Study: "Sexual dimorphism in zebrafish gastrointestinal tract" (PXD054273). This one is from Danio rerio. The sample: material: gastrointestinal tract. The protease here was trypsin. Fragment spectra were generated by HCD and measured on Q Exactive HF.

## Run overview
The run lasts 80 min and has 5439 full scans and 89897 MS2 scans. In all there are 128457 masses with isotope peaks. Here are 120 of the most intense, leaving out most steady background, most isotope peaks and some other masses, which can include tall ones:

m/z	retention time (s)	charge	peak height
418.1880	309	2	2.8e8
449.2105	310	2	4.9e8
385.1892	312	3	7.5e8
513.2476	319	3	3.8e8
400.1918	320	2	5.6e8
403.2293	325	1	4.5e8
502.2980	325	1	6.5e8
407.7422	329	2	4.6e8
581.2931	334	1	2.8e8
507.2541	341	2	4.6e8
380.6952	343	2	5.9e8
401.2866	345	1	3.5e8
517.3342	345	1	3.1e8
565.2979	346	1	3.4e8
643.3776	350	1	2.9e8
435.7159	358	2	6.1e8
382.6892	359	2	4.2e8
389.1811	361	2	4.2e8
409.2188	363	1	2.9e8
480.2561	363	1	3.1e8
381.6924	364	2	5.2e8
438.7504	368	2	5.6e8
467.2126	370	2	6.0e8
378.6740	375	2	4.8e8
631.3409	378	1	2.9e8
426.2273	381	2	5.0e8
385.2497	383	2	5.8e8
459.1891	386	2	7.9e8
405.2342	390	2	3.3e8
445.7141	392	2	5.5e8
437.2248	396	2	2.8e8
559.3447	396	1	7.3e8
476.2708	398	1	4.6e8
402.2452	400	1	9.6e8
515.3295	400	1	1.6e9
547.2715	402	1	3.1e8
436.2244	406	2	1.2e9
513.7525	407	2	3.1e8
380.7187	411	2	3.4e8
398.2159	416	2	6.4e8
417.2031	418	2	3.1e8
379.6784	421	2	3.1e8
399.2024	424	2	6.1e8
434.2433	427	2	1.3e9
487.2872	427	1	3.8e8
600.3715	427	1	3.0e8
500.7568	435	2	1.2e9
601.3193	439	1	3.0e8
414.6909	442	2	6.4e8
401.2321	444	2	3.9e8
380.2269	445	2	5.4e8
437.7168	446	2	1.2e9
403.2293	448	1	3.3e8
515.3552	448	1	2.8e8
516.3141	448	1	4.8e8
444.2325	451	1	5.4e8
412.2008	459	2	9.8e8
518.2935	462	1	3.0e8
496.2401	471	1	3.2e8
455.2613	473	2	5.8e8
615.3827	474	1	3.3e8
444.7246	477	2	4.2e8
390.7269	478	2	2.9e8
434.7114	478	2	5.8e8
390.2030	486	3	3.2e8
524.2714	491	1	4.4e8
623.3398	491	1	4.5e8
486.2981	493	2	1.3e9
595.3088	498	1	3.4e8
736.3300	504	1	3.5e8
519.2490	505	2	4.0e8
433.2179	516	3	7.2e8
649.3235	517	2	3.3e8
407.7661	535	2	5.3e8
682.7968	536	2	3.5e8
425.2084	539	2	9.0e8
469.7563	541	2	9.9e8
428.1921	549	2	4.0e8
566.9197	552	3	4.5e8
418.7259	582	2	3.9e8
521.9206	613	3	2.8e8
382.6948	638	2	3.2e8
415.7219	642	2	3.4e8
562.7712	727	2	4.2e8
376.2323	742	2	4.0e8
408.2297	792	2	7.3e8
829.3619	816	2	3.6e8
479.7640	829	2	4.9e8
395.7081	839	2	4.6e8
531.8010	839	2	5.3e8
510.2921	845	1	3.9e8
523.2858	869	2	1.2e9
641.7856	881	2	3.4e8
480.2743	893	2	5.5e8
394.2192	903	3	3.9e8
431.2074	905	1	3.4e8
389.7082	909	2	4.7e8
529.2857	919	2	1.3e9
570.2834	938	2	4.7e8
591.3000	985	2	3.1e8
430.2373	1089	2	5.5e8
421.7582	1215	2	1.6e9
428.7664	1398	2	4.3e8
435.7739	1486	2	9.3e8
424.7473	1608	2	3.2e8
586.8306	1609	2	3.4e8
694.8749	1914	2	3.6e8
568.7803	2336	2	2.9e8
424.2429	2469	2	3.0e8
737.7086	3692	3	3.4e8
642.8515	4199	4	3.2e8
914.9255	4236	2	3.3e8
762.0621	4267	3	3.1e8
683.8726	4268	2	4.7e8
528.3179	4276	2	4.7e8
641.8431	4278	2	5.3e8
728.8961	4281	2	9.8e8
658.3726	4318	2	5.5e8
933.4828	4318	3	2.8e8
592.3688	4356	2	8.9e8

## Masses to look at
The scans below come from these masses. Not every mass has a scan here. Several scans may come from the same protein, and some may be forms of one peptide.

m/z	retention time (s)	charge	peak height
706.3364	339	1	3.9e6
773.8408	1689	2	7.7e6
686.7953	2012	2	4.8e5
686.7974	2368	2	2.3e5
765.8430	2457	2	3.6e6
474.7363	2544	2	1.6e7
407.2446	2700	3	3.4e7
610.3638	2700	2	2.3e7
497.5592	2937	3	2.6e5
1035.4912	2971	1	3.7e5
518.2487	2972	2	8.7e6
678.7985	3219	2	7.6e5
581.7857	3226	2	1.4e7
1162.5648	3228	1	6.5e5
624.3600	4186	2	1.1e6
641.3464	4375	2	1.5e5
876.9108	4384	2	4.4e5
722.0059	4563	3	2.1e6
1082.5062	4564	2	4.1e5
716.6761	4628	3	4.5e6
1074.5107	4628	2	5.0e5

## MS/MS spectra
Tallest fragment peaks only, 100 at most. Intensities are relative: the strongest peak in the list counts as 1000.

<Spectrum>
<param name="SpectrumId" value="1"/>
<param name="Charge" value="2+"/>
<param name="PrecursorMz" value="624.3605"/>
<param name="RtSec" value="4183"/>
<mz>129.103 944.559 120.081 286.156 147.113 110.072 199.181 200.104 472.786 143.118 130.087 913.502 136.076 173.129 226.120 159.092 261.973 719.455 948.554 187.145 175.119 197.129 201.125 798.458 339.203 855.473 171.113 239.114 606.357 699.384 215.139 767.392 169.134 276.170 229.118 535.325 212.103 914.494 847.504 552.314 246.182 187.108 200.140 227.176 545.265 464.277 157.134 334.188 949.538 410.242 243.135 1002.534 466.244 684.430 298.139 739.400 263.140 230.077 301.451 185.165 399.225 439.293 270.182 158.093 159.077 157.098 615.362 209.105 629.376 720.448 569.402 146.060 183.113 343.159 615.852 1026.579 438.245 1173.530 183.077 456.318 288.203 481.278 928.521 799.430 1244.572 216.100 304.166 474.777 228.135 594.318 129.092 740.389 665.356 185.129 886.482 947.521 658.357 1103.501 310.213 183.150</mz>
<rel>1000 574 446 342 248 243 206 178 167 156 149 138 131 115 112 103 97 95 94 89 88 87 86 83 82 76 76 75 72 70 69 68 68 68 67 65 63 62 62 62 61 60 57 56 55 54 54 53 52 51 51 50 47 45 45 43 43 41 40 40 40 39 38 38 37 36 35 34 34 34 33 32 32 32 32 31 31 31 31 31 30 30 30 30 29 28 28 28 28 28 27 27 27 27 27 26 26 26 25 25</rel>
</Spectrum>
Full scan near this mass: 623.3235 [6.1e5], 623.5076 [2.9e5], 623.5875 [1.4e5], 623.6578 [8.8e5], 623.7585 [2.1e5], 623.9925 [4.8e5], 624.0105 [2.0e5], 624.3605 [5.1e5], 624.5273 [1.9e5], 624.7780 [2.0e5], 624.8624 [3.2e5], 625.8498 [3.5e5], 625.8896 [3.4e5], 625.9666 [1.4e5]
Assignment: (+27.99)-FKPQLAAAFVK
Assignment confidence: fairly confident, 85%
Next best: something unlisted [doubtful, 15%]
From: Pro-cathepsin H (ctsh, Q6NWF2)
Peak labels: 147.113 is y1+, 246.182 is y2+, 535.325 is y5+, 606.357 is y6+, 847.504 is y8+, 944.559 is y9+, 472.786 is y9++, 304.166 is b2+, 855.473 is b8+, 1002.534 is b9+, 129.103 is y1-H2O+, 130.087 is y1-NH3+, 286.156 is b2-H2O+, 276.170 is a2+, 615.362 is precursor-H2O++, 615.852 is precursor-NH3++, 339.203 is int. PQL, 410.242 is int. PQLA, 481.278 is int. PQLAA, 552.314 is int. PQLAAA, 120.081 is Imm-F

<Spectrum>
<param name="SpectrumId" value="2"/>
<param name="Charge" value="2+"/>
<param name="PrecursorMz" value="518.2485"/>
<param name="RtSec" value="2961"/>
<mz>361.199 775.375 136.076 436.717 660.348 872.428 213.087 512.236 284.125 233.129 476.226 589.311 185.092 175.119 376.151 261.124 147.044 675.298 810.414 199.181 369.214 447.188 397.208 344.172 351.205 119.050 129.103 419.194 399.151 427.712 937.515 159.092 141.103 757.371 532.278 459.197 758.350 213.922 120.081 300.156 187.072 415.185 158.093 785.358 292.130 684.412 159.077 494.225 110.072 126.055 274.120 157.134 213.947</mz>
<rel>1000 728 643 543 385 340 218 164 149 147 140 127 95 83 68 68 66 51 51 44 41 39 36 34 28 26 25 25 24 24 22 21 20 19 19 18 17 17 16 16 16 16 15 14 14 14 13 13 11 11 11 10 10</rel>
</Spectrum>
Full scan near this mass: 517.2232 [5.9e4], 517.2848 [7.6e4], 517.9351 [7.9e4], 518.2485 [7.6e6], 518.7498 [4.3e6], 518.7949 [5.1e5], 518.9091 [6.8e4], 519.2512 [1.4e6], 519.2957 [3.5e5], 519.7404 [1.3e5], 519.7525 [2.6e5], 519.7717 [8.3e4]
Assignment: YPDAIDWR
Assignment confidence: confident, 99%
From: Pro-cathepsin H (ctsh, Q6NWF2)
Peak labels: 175.119 is y1+, 361.199 is y2+, 476.226 is y3+, 589.311 is y4+, 660.348 is y5+, 775.375 is y6+, 872.428 is y7+, 436.717 is y7++, 261.124 is b2+, 376.151 is b3+, 447.188 is b4+, 675.298 is b6+, 158.093 is y1-NH3+, 344.172 is y2-NH3+, 459.197 is y3-NH3+, 757.371 is y6-H2O+, 758.350 is y6-NH3+, 427.712 is y7-H2O++, 233.129 is a2+, 419.194 is a4+, 159.077 is int. DA-CO, 185.092 is int. PD-CO, 187.072 is int. DA, 213.087 is int. PD, 284.125 is int. PDA, 300.156 is int. DAI, 397.208 is int. PDAI, 415.185 is int. DAID, 512.236 is int. PDAID, 136.076 is Imm-Y, 159.092 is Imm-W

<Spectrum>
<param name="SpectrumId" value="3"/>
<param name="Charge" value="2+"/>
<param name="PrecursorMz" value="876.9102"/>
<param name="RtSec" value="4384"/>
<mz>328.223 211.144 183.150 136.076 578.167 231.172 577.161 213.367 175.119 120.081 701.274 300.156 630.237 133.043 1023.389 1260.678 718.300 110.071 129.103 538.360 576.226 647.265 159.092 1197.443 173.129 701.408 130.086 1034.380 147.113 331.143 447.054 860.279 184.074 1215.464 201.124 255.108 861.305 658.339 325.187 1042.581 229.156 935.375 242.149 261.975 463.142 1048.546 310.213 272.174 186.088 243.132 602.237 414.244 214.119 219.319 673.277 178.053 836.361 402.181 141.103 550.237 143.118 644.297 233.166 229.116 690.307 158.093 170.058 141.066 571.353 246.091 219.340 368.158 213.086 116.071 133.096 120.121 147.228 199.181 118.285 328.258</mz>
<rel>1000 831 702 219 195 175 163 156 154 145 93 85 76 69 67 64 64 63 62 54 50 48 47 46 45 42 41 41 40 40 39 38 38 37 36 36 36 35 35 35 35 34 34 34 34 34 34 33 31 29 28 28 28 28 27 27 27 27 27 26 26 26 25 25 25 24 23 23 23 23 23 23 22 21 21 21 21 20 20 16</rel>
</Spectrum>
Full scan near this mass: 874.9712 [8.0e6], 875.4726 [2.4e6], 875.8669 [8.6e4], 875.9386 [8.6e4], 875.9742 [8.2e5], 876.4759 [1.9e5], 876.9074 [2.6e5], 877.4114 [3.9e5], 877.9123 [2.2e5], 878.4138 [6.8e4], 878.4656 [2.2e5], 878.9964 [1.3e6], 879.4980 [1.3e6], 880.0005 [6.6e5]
Assignment: NMC(+57.02)GLAAC(+57.02)SSYPIPLV
Assignment confidence: confident, 99%
From: Pro-cathepsin H (ctsh, Q6NWF2)
Peak labels: 231.172 is y2+, 328.223 is y3+, 538.360 is y5+, 246.091 is b2+, 463.142 is b4+, 576.226 is b5+, 647.265 is b6+, 718.300 is b7+, 1215.464 is b11+, 310.213 is y3-H2O+, 630.237 is b6-NH3+, 701.274 is b7-NH3+, 861.305 is b8-NH3+, 1034.380 is b10-H2O+, 1197.443 is b11-H2O+, 690.307 is a7+, 242.149 is int. GLA, 331.143 is int. C(+57.02)GL, 402.181 is int. C(+57.02)GLA, 133.043 is Imm-C(cam), 136.076 is Imm-Y

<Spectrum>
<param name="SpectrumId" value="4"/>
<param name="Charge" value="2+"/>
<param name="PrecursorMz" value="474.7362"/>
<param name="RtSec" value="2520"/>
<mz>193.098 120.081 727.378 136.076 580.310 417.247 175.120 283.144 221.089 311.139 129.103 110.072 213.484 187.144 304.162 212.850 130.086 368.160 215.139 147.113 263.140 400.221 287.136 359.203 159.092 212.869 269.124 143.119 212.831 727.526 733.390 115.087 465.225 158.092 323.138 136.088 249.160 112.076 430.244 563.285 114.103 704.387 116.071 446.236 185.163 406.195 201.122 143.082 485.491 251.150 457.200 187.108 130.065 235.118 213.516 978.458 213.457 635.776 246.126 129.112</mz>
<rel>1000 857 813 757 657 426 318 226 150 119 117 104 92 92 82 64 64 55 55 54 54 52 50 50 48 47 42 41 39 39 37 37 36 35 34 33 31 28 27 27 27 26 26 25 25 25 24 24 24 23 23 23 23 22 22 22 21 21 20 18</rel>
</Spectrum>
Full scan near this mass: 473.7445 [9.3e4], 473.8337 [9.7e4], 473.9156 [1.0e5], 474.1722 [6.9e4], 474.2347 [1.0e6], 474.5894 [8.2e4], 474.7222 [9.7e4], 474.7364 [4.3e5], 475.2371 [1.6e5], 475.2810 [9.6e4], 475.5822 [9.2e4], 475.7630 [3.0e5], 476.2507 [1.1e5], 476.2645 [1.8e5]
Assignment: GYFYIER at M+1
Assignment confidence: confident, 98%
From: Pro-cathepsin H (ctsh, Q6NWF2)
Peak labels: 175.120 is y1+, 304.162 is y2+, 417.247 is y3+, 580.310 is y4+, 727.378 is y5+, 221.089 is b2+, 368.160 is b3+, 158.092 is y1-NH3+, 287.136 is y2-NH3+, 400.221 is y3-NH3+, 563.285 is y4-NH3+, 193.098 is a2+, 465.225 is precursor-H2O++, 283.144 is int. YF-CO, 311.139 is int. YF, 406.195 is int. YIE, 120.081 is Imm-F, 136.076 is Imm-Y

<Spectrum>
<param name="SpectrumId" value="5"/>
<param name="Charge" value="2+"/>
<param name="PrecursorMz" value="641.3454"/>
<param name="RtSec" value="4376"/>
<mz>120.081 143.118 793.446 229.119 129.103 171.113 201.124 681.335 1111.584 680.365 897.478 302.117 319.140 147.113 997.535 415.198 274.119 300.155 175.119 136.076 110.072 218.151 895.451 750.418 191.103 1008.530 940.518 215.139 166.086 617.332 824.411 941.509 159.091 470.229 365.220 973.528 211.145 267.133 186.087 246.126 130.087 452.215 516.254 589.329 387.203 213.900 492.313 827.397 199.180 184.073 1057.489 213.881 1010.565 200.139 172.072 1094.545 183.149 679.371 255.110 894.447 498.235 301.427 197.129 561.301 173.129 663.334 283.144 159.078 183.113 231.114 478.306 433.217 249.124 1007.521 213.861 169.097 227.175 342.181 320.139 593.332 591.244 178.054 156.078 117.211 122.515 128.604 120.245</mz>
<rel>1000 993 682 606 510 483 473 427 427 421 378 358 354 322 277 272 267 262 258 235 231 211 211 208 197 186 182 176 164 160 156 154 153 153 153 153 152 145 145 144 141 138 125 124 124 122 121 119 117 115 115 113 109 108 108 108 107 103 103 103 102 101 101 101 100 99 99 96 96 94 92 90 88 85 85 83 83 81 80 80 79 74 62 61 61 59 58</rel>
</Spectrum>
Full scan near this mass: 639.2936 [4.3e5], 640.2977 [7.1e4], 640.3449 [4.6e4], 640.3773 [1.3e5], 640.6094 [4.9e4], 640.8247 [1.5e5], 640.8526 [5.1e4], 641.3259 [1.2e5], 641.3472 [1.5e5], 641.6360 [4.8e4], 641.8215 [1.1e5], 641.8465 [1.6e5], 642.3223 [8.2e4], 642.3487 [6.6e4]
Assignment: AVNGFLSDLFAK
Assignment confidence: confident, 99%
From: GATOR1 complex protein DEPDC5 isoform X1 (depdc5, A0A8M9QKY4)
Peak labels: 147.113 is y1+, 218.151 is y2+, 365.220 is y3+, 478.306 is y4+, 593.332 is y5+, 680.365 is y6+, 793.446 is y7+, 940.518 is y8+, 997.535 is y9+, 1111.584 is y10+, 171.113 is b2+, 342.181 is b4+, 129.103 is y1-H2O+, 130.087 is y1-NH3+, 200.139 is y2-H2O+, 201.124 is y2-NH3+, 663.334 is y6-NH3+, 1094.545 is y10-NH3+, 143.118 is a2+, 319.140 is int. NGF, 120.081 is Imm-F

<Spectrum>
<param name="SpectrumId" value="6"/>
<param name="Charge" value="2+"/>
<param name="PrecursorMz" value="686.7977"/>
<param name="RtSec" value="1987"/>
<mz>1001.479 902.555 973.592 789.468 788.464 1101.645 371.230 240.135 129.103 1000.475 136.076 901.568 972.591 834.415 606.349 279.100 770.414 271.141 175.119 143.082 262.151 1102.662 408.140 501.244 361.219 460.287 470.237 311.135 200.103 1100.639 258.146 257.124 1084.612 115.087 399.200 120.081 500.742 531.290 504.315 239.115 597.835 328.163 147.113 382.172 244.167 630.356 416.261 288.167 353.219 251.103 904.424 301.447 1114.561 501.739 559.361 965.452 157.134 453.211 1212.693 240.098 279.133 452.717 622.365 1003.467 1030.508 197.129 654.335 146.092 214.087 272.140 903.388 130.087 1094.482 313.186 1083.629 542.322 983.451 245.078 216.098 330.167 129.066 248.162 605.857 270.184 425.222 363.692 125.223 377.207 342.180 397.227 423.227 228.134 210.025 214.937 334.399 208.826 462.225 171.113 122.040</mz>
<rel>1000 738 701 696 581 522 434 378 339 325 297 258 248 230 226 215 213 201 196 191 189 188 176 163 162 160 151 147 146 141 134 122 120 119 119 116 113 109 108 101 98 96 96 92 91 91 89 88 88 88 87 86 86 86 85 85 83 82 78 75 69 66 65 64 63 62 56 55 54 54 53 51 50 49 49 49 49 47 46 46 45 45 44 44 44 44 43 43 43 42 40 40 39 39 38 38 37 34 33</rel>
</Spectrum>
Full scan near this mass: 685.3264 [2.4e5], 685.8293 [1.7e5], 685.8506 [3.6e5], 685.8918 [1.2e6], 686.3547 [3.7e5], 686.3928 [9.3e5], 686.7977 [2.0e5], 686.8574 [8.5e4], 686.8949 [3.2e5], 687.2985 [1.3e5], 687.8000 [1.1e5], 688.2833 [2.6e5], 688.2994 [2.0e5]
Assignment: YDEMGM(+15.99)VDAVAR
Assignment confidence: fairly confident, 90%
From: Pro-cathepsin H (ctsh, Q6NWF2)
Peak labels: 175.119 is y1+, 416.261 is y4+, 531.290 is y5+, 630.356 is y6+, 834.415 is y8+, 965.452 is y9+, 1094.482 is y10+, 279.100 is b2+, 408.140 is b3+, 770.414 is y8-CH4SO+, 251.103 is a2+, 136.076 is Imm-Y

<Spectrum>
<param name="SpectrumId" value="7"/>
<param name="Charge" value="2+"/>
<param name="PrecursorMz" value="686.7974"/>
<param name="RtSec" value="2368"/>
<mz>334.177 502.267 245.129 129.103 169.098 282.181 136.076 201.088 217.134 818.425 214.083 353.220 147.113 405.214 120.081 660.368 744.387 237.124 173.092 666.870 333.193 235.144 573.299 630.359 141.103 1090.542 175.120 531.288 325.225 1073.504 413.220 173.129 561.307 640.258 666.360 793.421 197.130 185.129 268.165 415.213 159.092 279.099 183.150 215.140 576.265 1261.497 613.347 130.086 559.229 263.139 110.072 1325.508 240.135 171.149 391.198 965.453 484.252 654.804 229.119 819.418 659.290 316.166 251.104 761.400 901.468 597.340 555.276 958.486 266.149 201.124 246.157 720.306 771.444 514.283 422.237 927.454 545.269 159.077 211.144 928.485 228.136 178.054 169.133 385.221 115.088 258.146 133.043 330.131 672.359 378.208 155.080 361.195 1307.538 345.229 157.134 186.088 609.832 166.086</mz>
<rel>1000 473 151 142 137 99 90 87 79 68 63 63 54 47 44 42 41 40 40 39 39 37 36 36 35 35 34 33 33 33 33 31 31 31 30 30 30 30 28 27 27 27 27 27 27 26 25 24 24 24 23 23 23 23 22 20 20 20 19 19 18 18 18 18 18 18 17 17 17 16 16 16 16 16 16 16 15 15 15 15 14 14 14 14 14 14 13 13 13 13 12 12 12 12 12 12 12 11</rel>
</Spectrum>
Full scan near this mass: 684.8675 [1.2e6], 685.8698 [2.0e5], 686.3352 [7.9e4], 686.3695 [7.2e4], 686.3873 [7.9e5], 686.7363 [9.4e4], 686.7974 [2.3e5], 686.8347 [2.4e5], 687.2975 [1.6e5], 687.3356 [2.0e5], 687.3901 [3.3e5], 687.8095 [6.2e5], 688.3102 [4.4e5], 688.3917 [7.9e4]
Same precursor as scan 6, but 6 min later. A modification may sit on another residue here, which would move the fragments between the two sites. The peaks in common include scan 6's b2+, y1+, y5+, y6+ and y9+.
Assignment: YDEM(+15.99)GMVDAVAR
Assignment confidence: fairly confident, 90%
From: Pro-cathepsin H (ctsh, Q6NWF2)
Peak labels: 175.120 is y1+, 246.157 is y2+, 345.229 is y3+, 531.288 is y5+, 630.359 is y6+, 761.400 is y7+, 818.425 is y8+, 965.453 is y9+, 279.099 is b2+, 251.104 is a2+, 654.804 is precursor-CH4SO++, 136.076 is Imm-Y
Likely also present: AEVDDVMVVHMK, charge 2, m/z 686.83; its peaks: 147.113 is y1+, 201.088 is b2+, 415.213 is y3+, 514.283 is y4+, 744.387 is y6+, 958.486 is y8+

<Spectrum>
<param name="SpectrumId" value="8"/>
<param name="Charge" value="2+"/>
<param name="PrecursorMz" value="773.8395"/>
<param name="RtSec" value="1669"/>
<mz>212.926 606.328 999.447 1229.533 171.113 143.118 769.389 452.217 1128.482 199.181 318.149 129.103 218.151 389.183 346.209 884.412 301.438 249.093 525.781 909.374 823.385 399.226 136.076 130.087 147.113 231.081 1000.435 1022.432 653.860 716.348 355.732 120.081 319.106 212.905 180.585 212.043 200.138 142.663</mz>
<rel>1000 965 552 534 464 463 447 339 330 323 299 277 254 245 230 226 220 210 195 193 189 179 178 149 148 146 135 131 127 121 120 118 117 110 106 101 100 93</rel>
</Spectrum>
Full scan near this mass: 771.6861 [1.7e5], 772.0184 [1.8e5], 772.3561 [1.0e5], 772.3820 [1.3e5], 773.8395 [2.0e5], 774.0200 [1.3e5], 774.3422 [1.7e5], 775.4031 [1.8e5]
Assignment: GLM(+15.99)TEDDYPYQAK
Assignment confidence: confident, 99%
From: Pro-cathepsin H (ctsh, Q6NWF2)
Peak labels: 147.113 is y1+, 218.151 is y2+, 346.209 is y3+, 606.328 is y5+, 769.389 is y6+, 884.412 is y7+, 999.447 is y8+, 1128.482 is y9+, 1229.533 is y10+, 171.113 is b2+, 318.149 is b3+, 129.103 is y1-H2O+, 130.087 is y1-NH3+, 200.138 is y2-H2O+, 143.118 is a2+, 231.081 is int. M(+15.99)T-H2O, 249.093 is int. M(+15.99)T, 389.183 is int. PYQ, 136.076 is Imm-Y

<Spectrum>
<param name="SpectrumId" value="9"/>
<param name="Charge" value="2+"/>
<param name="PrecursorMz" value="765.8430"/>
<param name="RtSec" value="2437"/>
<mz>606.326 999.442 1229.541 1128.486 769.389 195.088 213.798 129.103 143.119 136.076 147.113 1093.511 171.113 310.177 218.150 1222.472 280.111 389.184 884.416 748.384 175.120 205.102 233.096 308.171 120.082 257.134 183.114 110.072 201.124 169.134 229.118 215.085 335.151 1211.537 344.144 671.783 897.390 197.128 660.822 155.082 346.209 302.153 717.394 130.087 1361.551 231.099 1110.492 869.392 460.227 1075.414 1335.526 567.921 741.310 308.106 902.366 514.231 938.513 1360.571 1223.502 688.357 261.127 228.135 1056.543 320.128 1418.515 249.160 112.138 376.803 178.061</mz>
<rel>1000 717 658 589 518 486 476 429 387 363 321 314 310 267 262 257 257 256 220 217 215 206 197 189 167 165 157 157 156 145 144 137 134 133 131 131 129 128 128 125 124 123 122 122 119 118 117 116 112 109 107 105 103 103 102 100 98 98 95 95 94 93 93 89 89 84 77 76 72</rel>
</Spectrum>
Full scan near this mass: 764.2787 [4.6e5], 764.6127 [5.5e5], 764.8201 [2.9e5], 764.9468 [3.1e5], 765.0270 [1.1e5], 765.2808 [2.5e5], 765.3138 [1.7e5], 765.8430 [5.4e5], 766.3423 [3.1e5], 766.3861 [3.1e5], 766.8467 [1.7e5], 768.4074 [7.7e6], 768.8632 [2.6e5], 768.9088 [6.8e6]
Compared with scan 8, this peptide measures about 15.99 Da lighter. Recurring here: scan 8's y2+, y3+, y5+, y6+, y7+, y8+, y9+ and y10+. Moved by the same mass: that scan's b3+ to 302.153.
Assignment: GLMTEDDYPYQAK
Assignment confidence: confident, 99%
From: Pro-cathepsin H (ctsh, Q6NWF2)
Peak labels: 147.113 is y1+, 218.150 is y2+, 346.209 is y3+, 606.326 is y5+, 769.389 is y6+, 884.416 is y7+, 999.442 is y8+, 1128.486 is y9+, 1229.541 is y10+, 1360.571 is y11+, 171.113 is b2+, 302.153 is b3+, 129.103 is y1-H2O+, 130.087 is y1-NH3+, 201.124 is y2-NH3+, 671.783 is y11-H2O++, 514.231 is b5-H2O+, 143.119 is a2+, 205.102 is int. MT-CO, 215.085 is int. MT-H2O, 231.099 is int. TE, 233.096 is int. MT, 389.184 is int. PYQ, 136.076 is Imm-Y

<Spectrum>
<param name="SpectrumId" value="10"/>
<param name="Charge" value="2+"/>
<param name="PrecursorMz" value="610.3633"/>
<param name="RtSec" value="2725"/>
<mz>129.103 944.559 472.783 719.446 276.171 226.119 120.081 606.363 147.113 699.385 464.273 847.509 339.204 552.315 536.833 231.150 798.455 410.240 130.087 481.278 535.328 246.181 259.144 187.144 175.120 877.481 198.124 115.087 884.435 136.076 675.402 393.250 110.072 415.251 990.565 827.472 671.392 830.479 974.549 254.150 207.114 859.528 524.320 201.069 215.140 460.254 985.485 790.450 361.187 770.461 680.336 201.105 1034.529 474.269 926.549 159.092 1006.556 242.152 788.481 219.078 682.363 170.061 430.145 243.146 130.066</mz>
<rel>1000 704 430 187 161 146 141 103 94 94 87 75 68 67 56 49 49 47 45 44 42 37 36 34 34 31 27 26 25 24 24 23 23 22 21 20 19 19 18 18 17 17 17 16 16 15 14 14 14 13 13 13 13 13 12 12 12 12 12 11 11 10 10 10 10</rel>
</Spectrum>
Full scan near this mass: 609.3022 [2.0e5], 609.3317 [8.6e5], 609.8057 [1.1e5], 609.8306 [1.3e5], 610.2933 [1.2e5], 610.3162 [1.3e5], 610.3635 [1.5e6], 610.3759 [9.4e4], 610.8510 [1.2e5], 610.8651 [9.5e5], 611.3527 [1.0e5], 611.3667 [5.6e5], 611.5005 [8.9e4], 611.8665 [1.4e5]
Compared with scan 1, the neutral mass is about 27.99 Da lighter. Shared peaks include scan 1's y1+, y2+, y5+, y6+, y8+, y9+ and y9++. Shifted by that mass: that scan's b2+ to 276.171, b8+ to 827.472, b9+ to 974.549.
Assignment: FKPQLAAAFVK
Assignment confidence: confident, 99%
From: Pro-cathepsin H (ctsh, Q6NWF2)
Peak labels: 147.113 is y1+, 246.181 is y2+, 393.250 is y3+, 535.328 is y5+, 606.363 is y6+, 719.446 is y7+, 847.509 is y8+, 944.559 is y9+, 472.783 is y9++, 536.833 is y10++, 276.171 is b2+, 827.472 is b8+, 974.549 is b9+, 129.103 is y1-H2O+, 130.087 is y1-NH3+, 830.479 is y8-NH3+, 464.273 is y9-NH3++, 259.144 is b2-NH3+, 198.124 is int. PQ-CO, 226.119 is int. PQ, 242.152 is int. QL, 339.204 is int. PQL, 361.187 is int. AAAF, 410.240 is int. PQLA, 481.278 is int. PQLAA, 552.315 is int. PQLAAA, 120.081 is Imm-F

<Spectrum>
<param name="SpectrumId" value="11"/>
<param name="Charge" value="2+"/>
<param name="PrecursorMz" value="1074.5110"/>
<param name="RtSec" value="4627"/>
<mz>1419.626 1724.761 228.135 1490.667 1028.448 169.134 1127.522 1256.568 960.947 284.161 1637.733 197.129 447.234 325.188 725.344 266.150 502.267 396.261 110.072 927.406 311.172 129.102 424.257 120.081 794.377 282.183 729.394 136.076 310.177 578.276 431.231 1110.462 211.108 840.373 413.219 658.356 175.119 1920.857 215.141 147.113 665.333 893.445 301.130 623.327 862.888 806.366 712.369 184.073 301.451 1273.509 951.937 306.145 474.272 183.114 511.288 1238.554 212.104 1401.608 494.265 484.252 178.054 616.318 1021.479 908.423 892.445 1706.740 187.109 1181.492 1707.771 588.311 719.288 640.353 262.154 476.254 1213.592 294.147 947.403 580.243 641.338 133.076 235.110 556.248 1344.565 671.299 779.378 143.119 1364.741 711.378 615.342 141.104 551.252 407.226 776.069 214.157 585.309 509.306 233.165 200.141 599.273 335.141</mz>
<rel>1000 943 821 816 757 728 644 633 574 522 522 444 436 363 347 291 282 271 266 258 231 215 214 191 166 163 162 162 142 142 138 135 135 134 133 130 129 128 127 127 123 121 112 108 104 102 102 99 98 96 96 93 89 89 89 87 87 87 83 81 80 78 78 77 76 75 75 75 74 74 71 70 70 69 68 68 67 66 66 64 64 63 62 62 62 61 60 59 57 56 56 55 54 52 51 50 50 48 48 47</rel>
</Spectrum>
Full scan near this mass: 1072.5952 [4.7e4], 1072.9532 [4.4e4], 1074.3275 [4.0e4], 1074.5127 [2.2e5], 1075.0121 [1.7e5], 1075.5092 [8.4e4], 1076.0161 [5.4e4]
Assignment: LNPVSFAYEVTSDFMHYK
Assignment confidence: confident, 99%
From: Pro-cathepsin H (ctsh, Q6NWF2)
Peak labels: 147.113 is y1+, 310.177 is y2+, 447.234 is y3+, 578.276 is y4+, 725.344 is y5+, 840.373 is y6+, 927.406 is y7+, 1028.448 is y8+, 1127.522 is y9+, 1256.568 is y10+, 1419.626 is y11+, 1490.667 is y12+, 1637.733 is y13+, 1724.761 is y14+, 862.888 is y14++, 960.947 is y16++, 228.135 is b2+, 325.188 is b3+, 424.257 is b4+, 511.288 is b5+, 658.356 is b6+, 729.394 is b7+, 129.102 is y1-H2O+, 1238.554 is y10-H2O+, 1401.608 is y11-H2O+, 1706.740 is y14-H2O+, 951.937 is y16-H2O++, 211.108 is b2-NH3+, 407.226 is b4-NH3+, 494.265 is b5-NH3+, 640.353 is b6-H2O+, 641.338 is b6-NH3+, 711.378 is b7-H2O+, 712.369 is b7-NH3+, 200.141 is a2+, 396.261 is a4+, 169.134 is int. PV-CO, 187.109 is int. VS, 197.129 is int. PV, 212.104 is int. NP, 235.110 is int. SF, 266.150 is int. PVS-H2O, 284.161 is int. PVS, 301.130 is int. HY, 306.145 is int. SFA, 311.172 is int. NPV, 431.231 is int. PVSF, 502.267 is int. PVSFA, 665.333 is int. PVSFAY, 110.072 is Imm-H, 120.081 is Imm-F, 136.076 is Imm-Y

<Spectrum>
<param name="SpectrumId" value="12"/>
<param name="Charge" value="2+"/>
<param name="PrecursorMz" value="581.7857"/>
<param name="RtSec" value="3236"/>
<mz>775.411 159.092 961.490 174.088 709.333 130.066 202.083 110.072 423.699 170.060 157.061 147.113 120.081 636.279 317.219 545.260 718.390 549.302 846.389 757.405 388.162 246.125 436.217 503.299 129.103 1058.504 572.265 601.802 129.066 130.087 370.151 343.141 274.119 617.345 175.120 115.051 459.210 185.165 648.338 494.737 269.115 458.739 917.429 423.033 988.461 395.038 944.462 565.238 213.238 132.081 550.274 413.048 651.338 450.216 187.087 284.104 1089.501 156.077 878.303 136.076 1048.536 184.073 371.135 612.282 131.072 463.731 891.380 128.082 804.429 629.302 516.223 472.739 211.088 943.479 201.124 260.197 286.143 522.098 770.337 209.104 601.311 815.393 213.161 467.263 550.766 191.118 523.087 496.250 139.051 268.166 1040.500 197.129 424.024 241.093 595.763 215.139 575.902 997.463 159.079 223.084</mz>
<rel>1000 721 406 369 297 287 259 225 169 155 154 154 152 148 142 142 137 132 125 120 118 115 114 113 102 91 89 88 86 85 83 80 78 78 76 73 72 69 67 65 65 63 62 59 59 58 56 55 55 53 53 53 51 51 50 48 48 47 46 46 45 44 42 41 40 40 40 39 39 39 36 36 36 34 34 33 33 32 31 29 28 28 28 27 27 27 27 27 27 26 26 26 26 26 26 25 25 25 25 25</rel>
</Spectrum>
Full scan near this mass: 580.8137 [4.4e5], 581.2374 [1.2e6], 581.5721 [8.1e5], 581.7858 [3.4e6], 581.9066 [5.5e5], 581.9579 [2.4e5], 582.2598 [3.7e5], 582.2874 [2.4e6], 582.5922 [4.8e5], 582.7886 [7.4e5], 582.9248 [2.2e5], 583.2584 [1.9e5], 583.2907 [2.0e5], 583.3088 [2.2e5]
Assignment: NSWGTNWGIK
Assignment confidence: confident, 99%
From: Pro-cathepsin H (ctsh, Q6NWF2)
Peak labels: 147.113 is y1+, 260.197 is y2+, 317.219 is y3+, 503.299 is y4+, 617.345 is y5+, 718.390 is y6+, 775.411 is y7+, 961.490 is y8+, 202.083 is b2+, 388.162 is b3+, 129.103 is y1-H2O+, 130.087 is y1-NH3+, 757.405 is y7-H2O+, 943.479 is y8-H2O+, 944.462 is y8-NH3+, 472.739 is y8-NH3++, 184.073 is b2-H2O+, 370.151 is b3-H2O+, 371.135 is b3-NH3+, 174.088 is a2+, 246.125 is int. SW-CO, 274.119 is int. SW, 159.092 is Imm-W

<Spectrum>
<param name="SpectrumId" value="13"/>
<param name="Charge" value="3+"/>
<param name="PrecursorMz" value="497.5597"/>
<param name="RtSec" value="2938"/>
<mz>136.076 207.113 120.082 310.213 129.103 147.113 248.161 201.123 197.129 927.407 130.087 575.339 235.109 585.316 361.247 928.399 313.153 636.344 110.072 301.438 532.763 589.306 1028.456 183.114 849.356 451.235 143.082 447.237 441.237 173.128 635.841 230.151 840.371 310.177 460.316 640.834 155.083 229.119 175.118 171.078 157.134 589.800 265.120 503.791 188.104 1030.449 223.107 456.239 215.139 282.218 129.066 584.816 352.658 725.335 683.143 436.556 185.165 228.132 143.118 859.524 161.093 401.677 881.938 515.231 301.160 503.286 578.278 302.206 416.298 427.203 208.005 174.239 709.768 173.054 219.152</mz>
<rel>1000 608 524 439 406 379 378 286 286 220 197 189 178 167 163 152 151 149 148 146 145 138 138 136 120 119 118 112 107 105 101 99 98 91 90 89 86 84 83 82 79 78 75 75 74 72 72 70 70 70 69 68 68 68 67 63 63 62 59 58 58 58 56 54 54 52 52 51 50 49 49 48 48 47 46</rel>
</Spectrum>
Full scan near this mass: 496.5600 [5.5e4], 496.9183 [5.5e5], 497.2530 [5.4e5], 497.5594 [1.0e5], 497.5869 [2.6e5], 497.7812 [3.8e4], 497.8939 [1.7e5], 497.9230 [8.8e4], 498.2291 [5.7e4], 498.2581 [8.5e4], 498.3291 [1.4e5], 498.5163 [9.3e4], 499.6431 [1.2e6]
Relative to scan 11, the neutral mass is about 657.35 Da lighter. Recurring here: scan 11's y1+, y2+, y3+, y4+, y6+, y7+ and y8+.
Assignment: AYEVTSDFMHYK
Assignment confidence: confident, 99%
From: Pro-cathepsin H (ctsh, Q6NWF2)
Peak labels: 147.113 is y1+, 310.177 is y2+, 447.237 is y3+, 578.278 is y4+, 840.371 is y6+, 927.407 is y7+, 1028.456 is y8+, 235.109 is b2+, 129.103 is y1-H2O+, 130.087 is y1-NH3+, 207.113 is a2+, 110.072 is Imm-H, 120.082 is Imm-F, 136.076 is Imm-Y

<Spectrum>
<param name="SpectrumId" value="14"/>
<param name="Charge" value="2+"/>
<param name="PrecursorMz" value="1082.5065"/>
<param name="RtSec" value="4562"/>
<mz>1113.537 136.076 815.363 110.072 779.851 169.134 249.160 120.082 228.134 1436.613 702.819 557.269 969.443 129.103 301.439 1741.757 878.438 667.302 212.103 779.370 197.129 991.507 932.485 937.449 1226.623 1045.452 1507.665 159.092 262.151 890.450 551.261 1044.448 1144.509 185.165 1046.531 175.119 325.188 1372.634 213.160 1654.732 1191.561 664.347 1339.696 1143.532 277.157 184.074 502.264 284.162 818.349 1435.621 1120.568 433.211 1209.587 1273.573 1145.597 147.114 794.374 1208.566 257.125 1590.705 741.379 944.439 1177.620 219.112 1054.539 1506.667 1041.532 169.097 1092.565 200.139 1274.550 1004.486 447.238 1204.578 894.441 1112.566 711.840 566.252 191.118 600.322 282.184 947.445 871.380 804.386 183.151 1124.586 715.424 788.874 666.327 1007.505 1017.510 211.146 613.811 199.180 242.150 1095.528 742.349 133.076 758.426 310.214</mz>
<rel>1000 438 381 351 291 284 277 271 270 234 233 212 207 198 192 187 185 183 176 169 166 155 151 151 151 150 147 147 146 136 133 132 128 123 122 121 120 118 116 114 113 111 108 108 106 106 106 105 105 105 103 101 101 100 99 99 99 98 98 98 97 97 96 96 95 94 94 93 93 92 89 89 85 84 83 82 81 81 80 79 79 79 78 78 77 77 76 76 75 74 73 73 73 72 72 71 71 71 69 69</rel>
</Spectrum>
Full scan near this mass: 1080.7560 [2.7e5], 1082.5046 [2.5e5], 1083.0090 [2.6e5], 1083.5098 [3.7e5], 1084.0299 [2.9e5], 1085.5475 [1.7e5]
Relative to scan 11, this peptide measures about 15.99 Da heavier. The peaks in common include scan 11's b2+, b3+, y1+ and y3+. Shifted by that mass: that scan's y8+ to 1044.448, y9+ to 1143.532, y11+ to 1435.621, y12+ to 1506.667.
Assignment: LNPVSFAYEVTSDFM(+15.99)HYK
Assignment confidence: fairly confident, 90%
From: Pro-cathepsin H (ctsh, Q6NWF2)
Peak labels: 147.114 is y1+, 447.238 is y3+, 1044.448 is y8+, 1143.532 is y9+, 1435.621 is y11+, 1506.667 is y12+, 228.134 is b2+, 325.188 is b3+, 1120.568 is b10+, 129.103 is y1-H2O+, 1208.566 is y10-CH4SO+, 1004.486 is b9-NH3+, 1204.578 is b11-NH3+, 200.139 is a2+, 110.072 is Imm-H, 120.082 is Imm-F, 136.076 is Imm-Y, 1045.452 is y8+ M+1, 1507.665 is y12+ M+1

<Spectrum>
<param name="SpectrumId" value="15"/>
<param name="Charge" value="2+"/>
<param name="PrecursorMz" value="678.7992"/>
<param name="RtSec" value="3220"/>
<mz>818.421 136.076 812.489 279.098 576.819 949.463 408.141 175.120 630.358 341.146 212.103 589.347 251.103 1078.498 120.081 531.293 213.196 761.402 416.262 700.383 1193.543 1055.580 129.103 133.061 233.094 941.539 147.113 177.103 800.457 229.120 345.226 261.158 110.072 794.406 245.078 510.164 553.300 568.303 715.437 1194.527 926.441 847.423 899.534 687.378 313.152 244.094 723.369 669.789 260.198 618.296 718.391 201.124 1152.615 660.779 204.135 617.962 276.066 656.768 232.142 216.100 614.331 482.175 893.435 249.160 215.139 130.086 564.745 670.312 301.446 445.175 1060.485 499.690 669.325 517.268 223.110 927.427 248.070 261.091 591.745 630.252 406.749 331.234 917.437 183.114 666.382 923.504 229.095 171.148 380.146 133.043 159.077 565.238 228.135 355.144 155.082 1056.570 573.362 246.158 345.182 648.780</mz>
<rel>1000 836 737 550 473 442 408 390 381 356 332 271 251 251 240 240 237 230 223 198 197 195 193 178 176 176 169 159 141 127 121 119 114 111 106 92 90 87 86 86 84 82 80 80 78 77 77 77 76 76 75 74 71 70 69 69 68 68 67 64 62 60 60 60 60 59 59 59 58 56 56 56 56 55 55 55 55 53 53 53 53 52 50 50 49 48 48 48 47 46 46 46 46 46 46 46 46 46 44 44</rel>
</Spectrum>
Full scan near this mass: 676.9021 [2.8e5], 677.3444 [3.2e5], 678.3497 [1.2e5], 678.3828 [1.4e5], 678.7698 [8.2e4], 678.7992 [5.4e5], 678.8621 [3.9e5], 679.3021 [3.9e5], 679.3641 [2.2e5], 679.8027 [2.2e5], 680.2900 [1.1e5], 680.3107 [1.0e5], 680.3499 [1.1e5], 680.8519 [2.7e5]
Relative to scan 7, the neutral mass is about 16.00 Da lighter. Shared peaks include scan 7's b2+, y1+, y2+, y3+, y5+, y6+, y7+ and y8+. Moved by the same mass: that scan's y9+ to 949.463.
Assignment: YDEMGMVDAVAR
Assignment confidence: confident, 99%
From: Pro-cathepsin H (ctsh, Q6NWF2)
Peak labels: 175.120 is y1+, 246.158 is y2+, 345.226 is y3+, 416.262 is y4+, 531.293 is y5+, 630.358 is y6+, 761.402 is y7+, 818.421 is y8+, 949.463 is y9+, 1078.498 is y10+, 1193.543 is y11+, 279.098 is b2+, 408.141 is b3+, 1060.485 is y10-H2O+, 261.091 is b2-H2O+, 251.103 is a2+, 380.146 is a3+, 669.789 is precursor-H2O++, 245.078 is int. DE, 136.076 is Imm-Y

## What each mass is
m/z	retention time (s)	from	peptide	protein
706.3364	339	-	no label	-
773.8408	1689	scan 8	GLM(+15.99)TEDDYPYQAK	ctsh
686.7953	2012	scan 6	YDEMGM(+15.99)VDAVAR	ctsh
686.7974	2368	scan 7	YDEM(+15.99)GMVDAVAR	ctsh
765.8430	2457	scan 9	GLMTEDDYPYQAK	ctsh
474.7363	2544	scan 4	GYFYIER at M+1	ctsh
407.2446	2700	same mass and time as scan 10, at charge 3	FKPQLAAAFVK	ctsh
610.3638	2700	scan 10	FKPQLAAAFVK	ctsh
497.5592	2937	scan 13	AYEVTSDFMHYK	ctsh
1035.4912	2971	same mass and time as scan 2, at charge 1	YPDAIDWR	ctsh
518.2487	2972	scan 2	YPDAIDWR	ctsh
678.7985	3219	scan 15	YDEMGMVDAVAR	ctsh
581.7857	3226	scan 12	NSWGTNWGIK	ctsh
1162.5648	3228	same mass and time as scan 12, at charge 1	NSWGTNWGIK	ctsh
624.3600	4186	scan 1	(+27.99)-FKPQLAAAFVK	ctsh
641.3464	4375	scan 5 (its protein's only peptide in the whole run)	AVNGFLSDLFAK	depdc5 (rests on one peptide)
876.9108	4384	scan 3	NMC(+57.02)GLAAC(+57.02)SSYPIPLV	ctsh
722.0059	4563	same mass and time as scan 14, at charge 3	LNPVSFAYEVTSDFM(+15.99)HYK	ctsh
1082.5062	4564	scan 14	LNPVSFAYEVTSDFM(+15.99)HYK	ctsh
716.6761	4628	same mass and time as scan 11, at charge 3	LNPVSFAYEVTSDFMHYK	ctsh
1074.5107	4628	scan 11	LNPVSFAYEVTSDFMHYK	ctsh

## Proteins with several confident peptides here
- Scans 1, 2, 3, 4, 6, 7, 8, 9, 10, 11, 12, 13, 14 and 15: 9 peptides of Pro-cathepsin H (ctsh, Q6NWF2). These scans cover residues 111-118, 193-205, 211-221, 229-258, 296-312 and 315-330 of its 330 residues.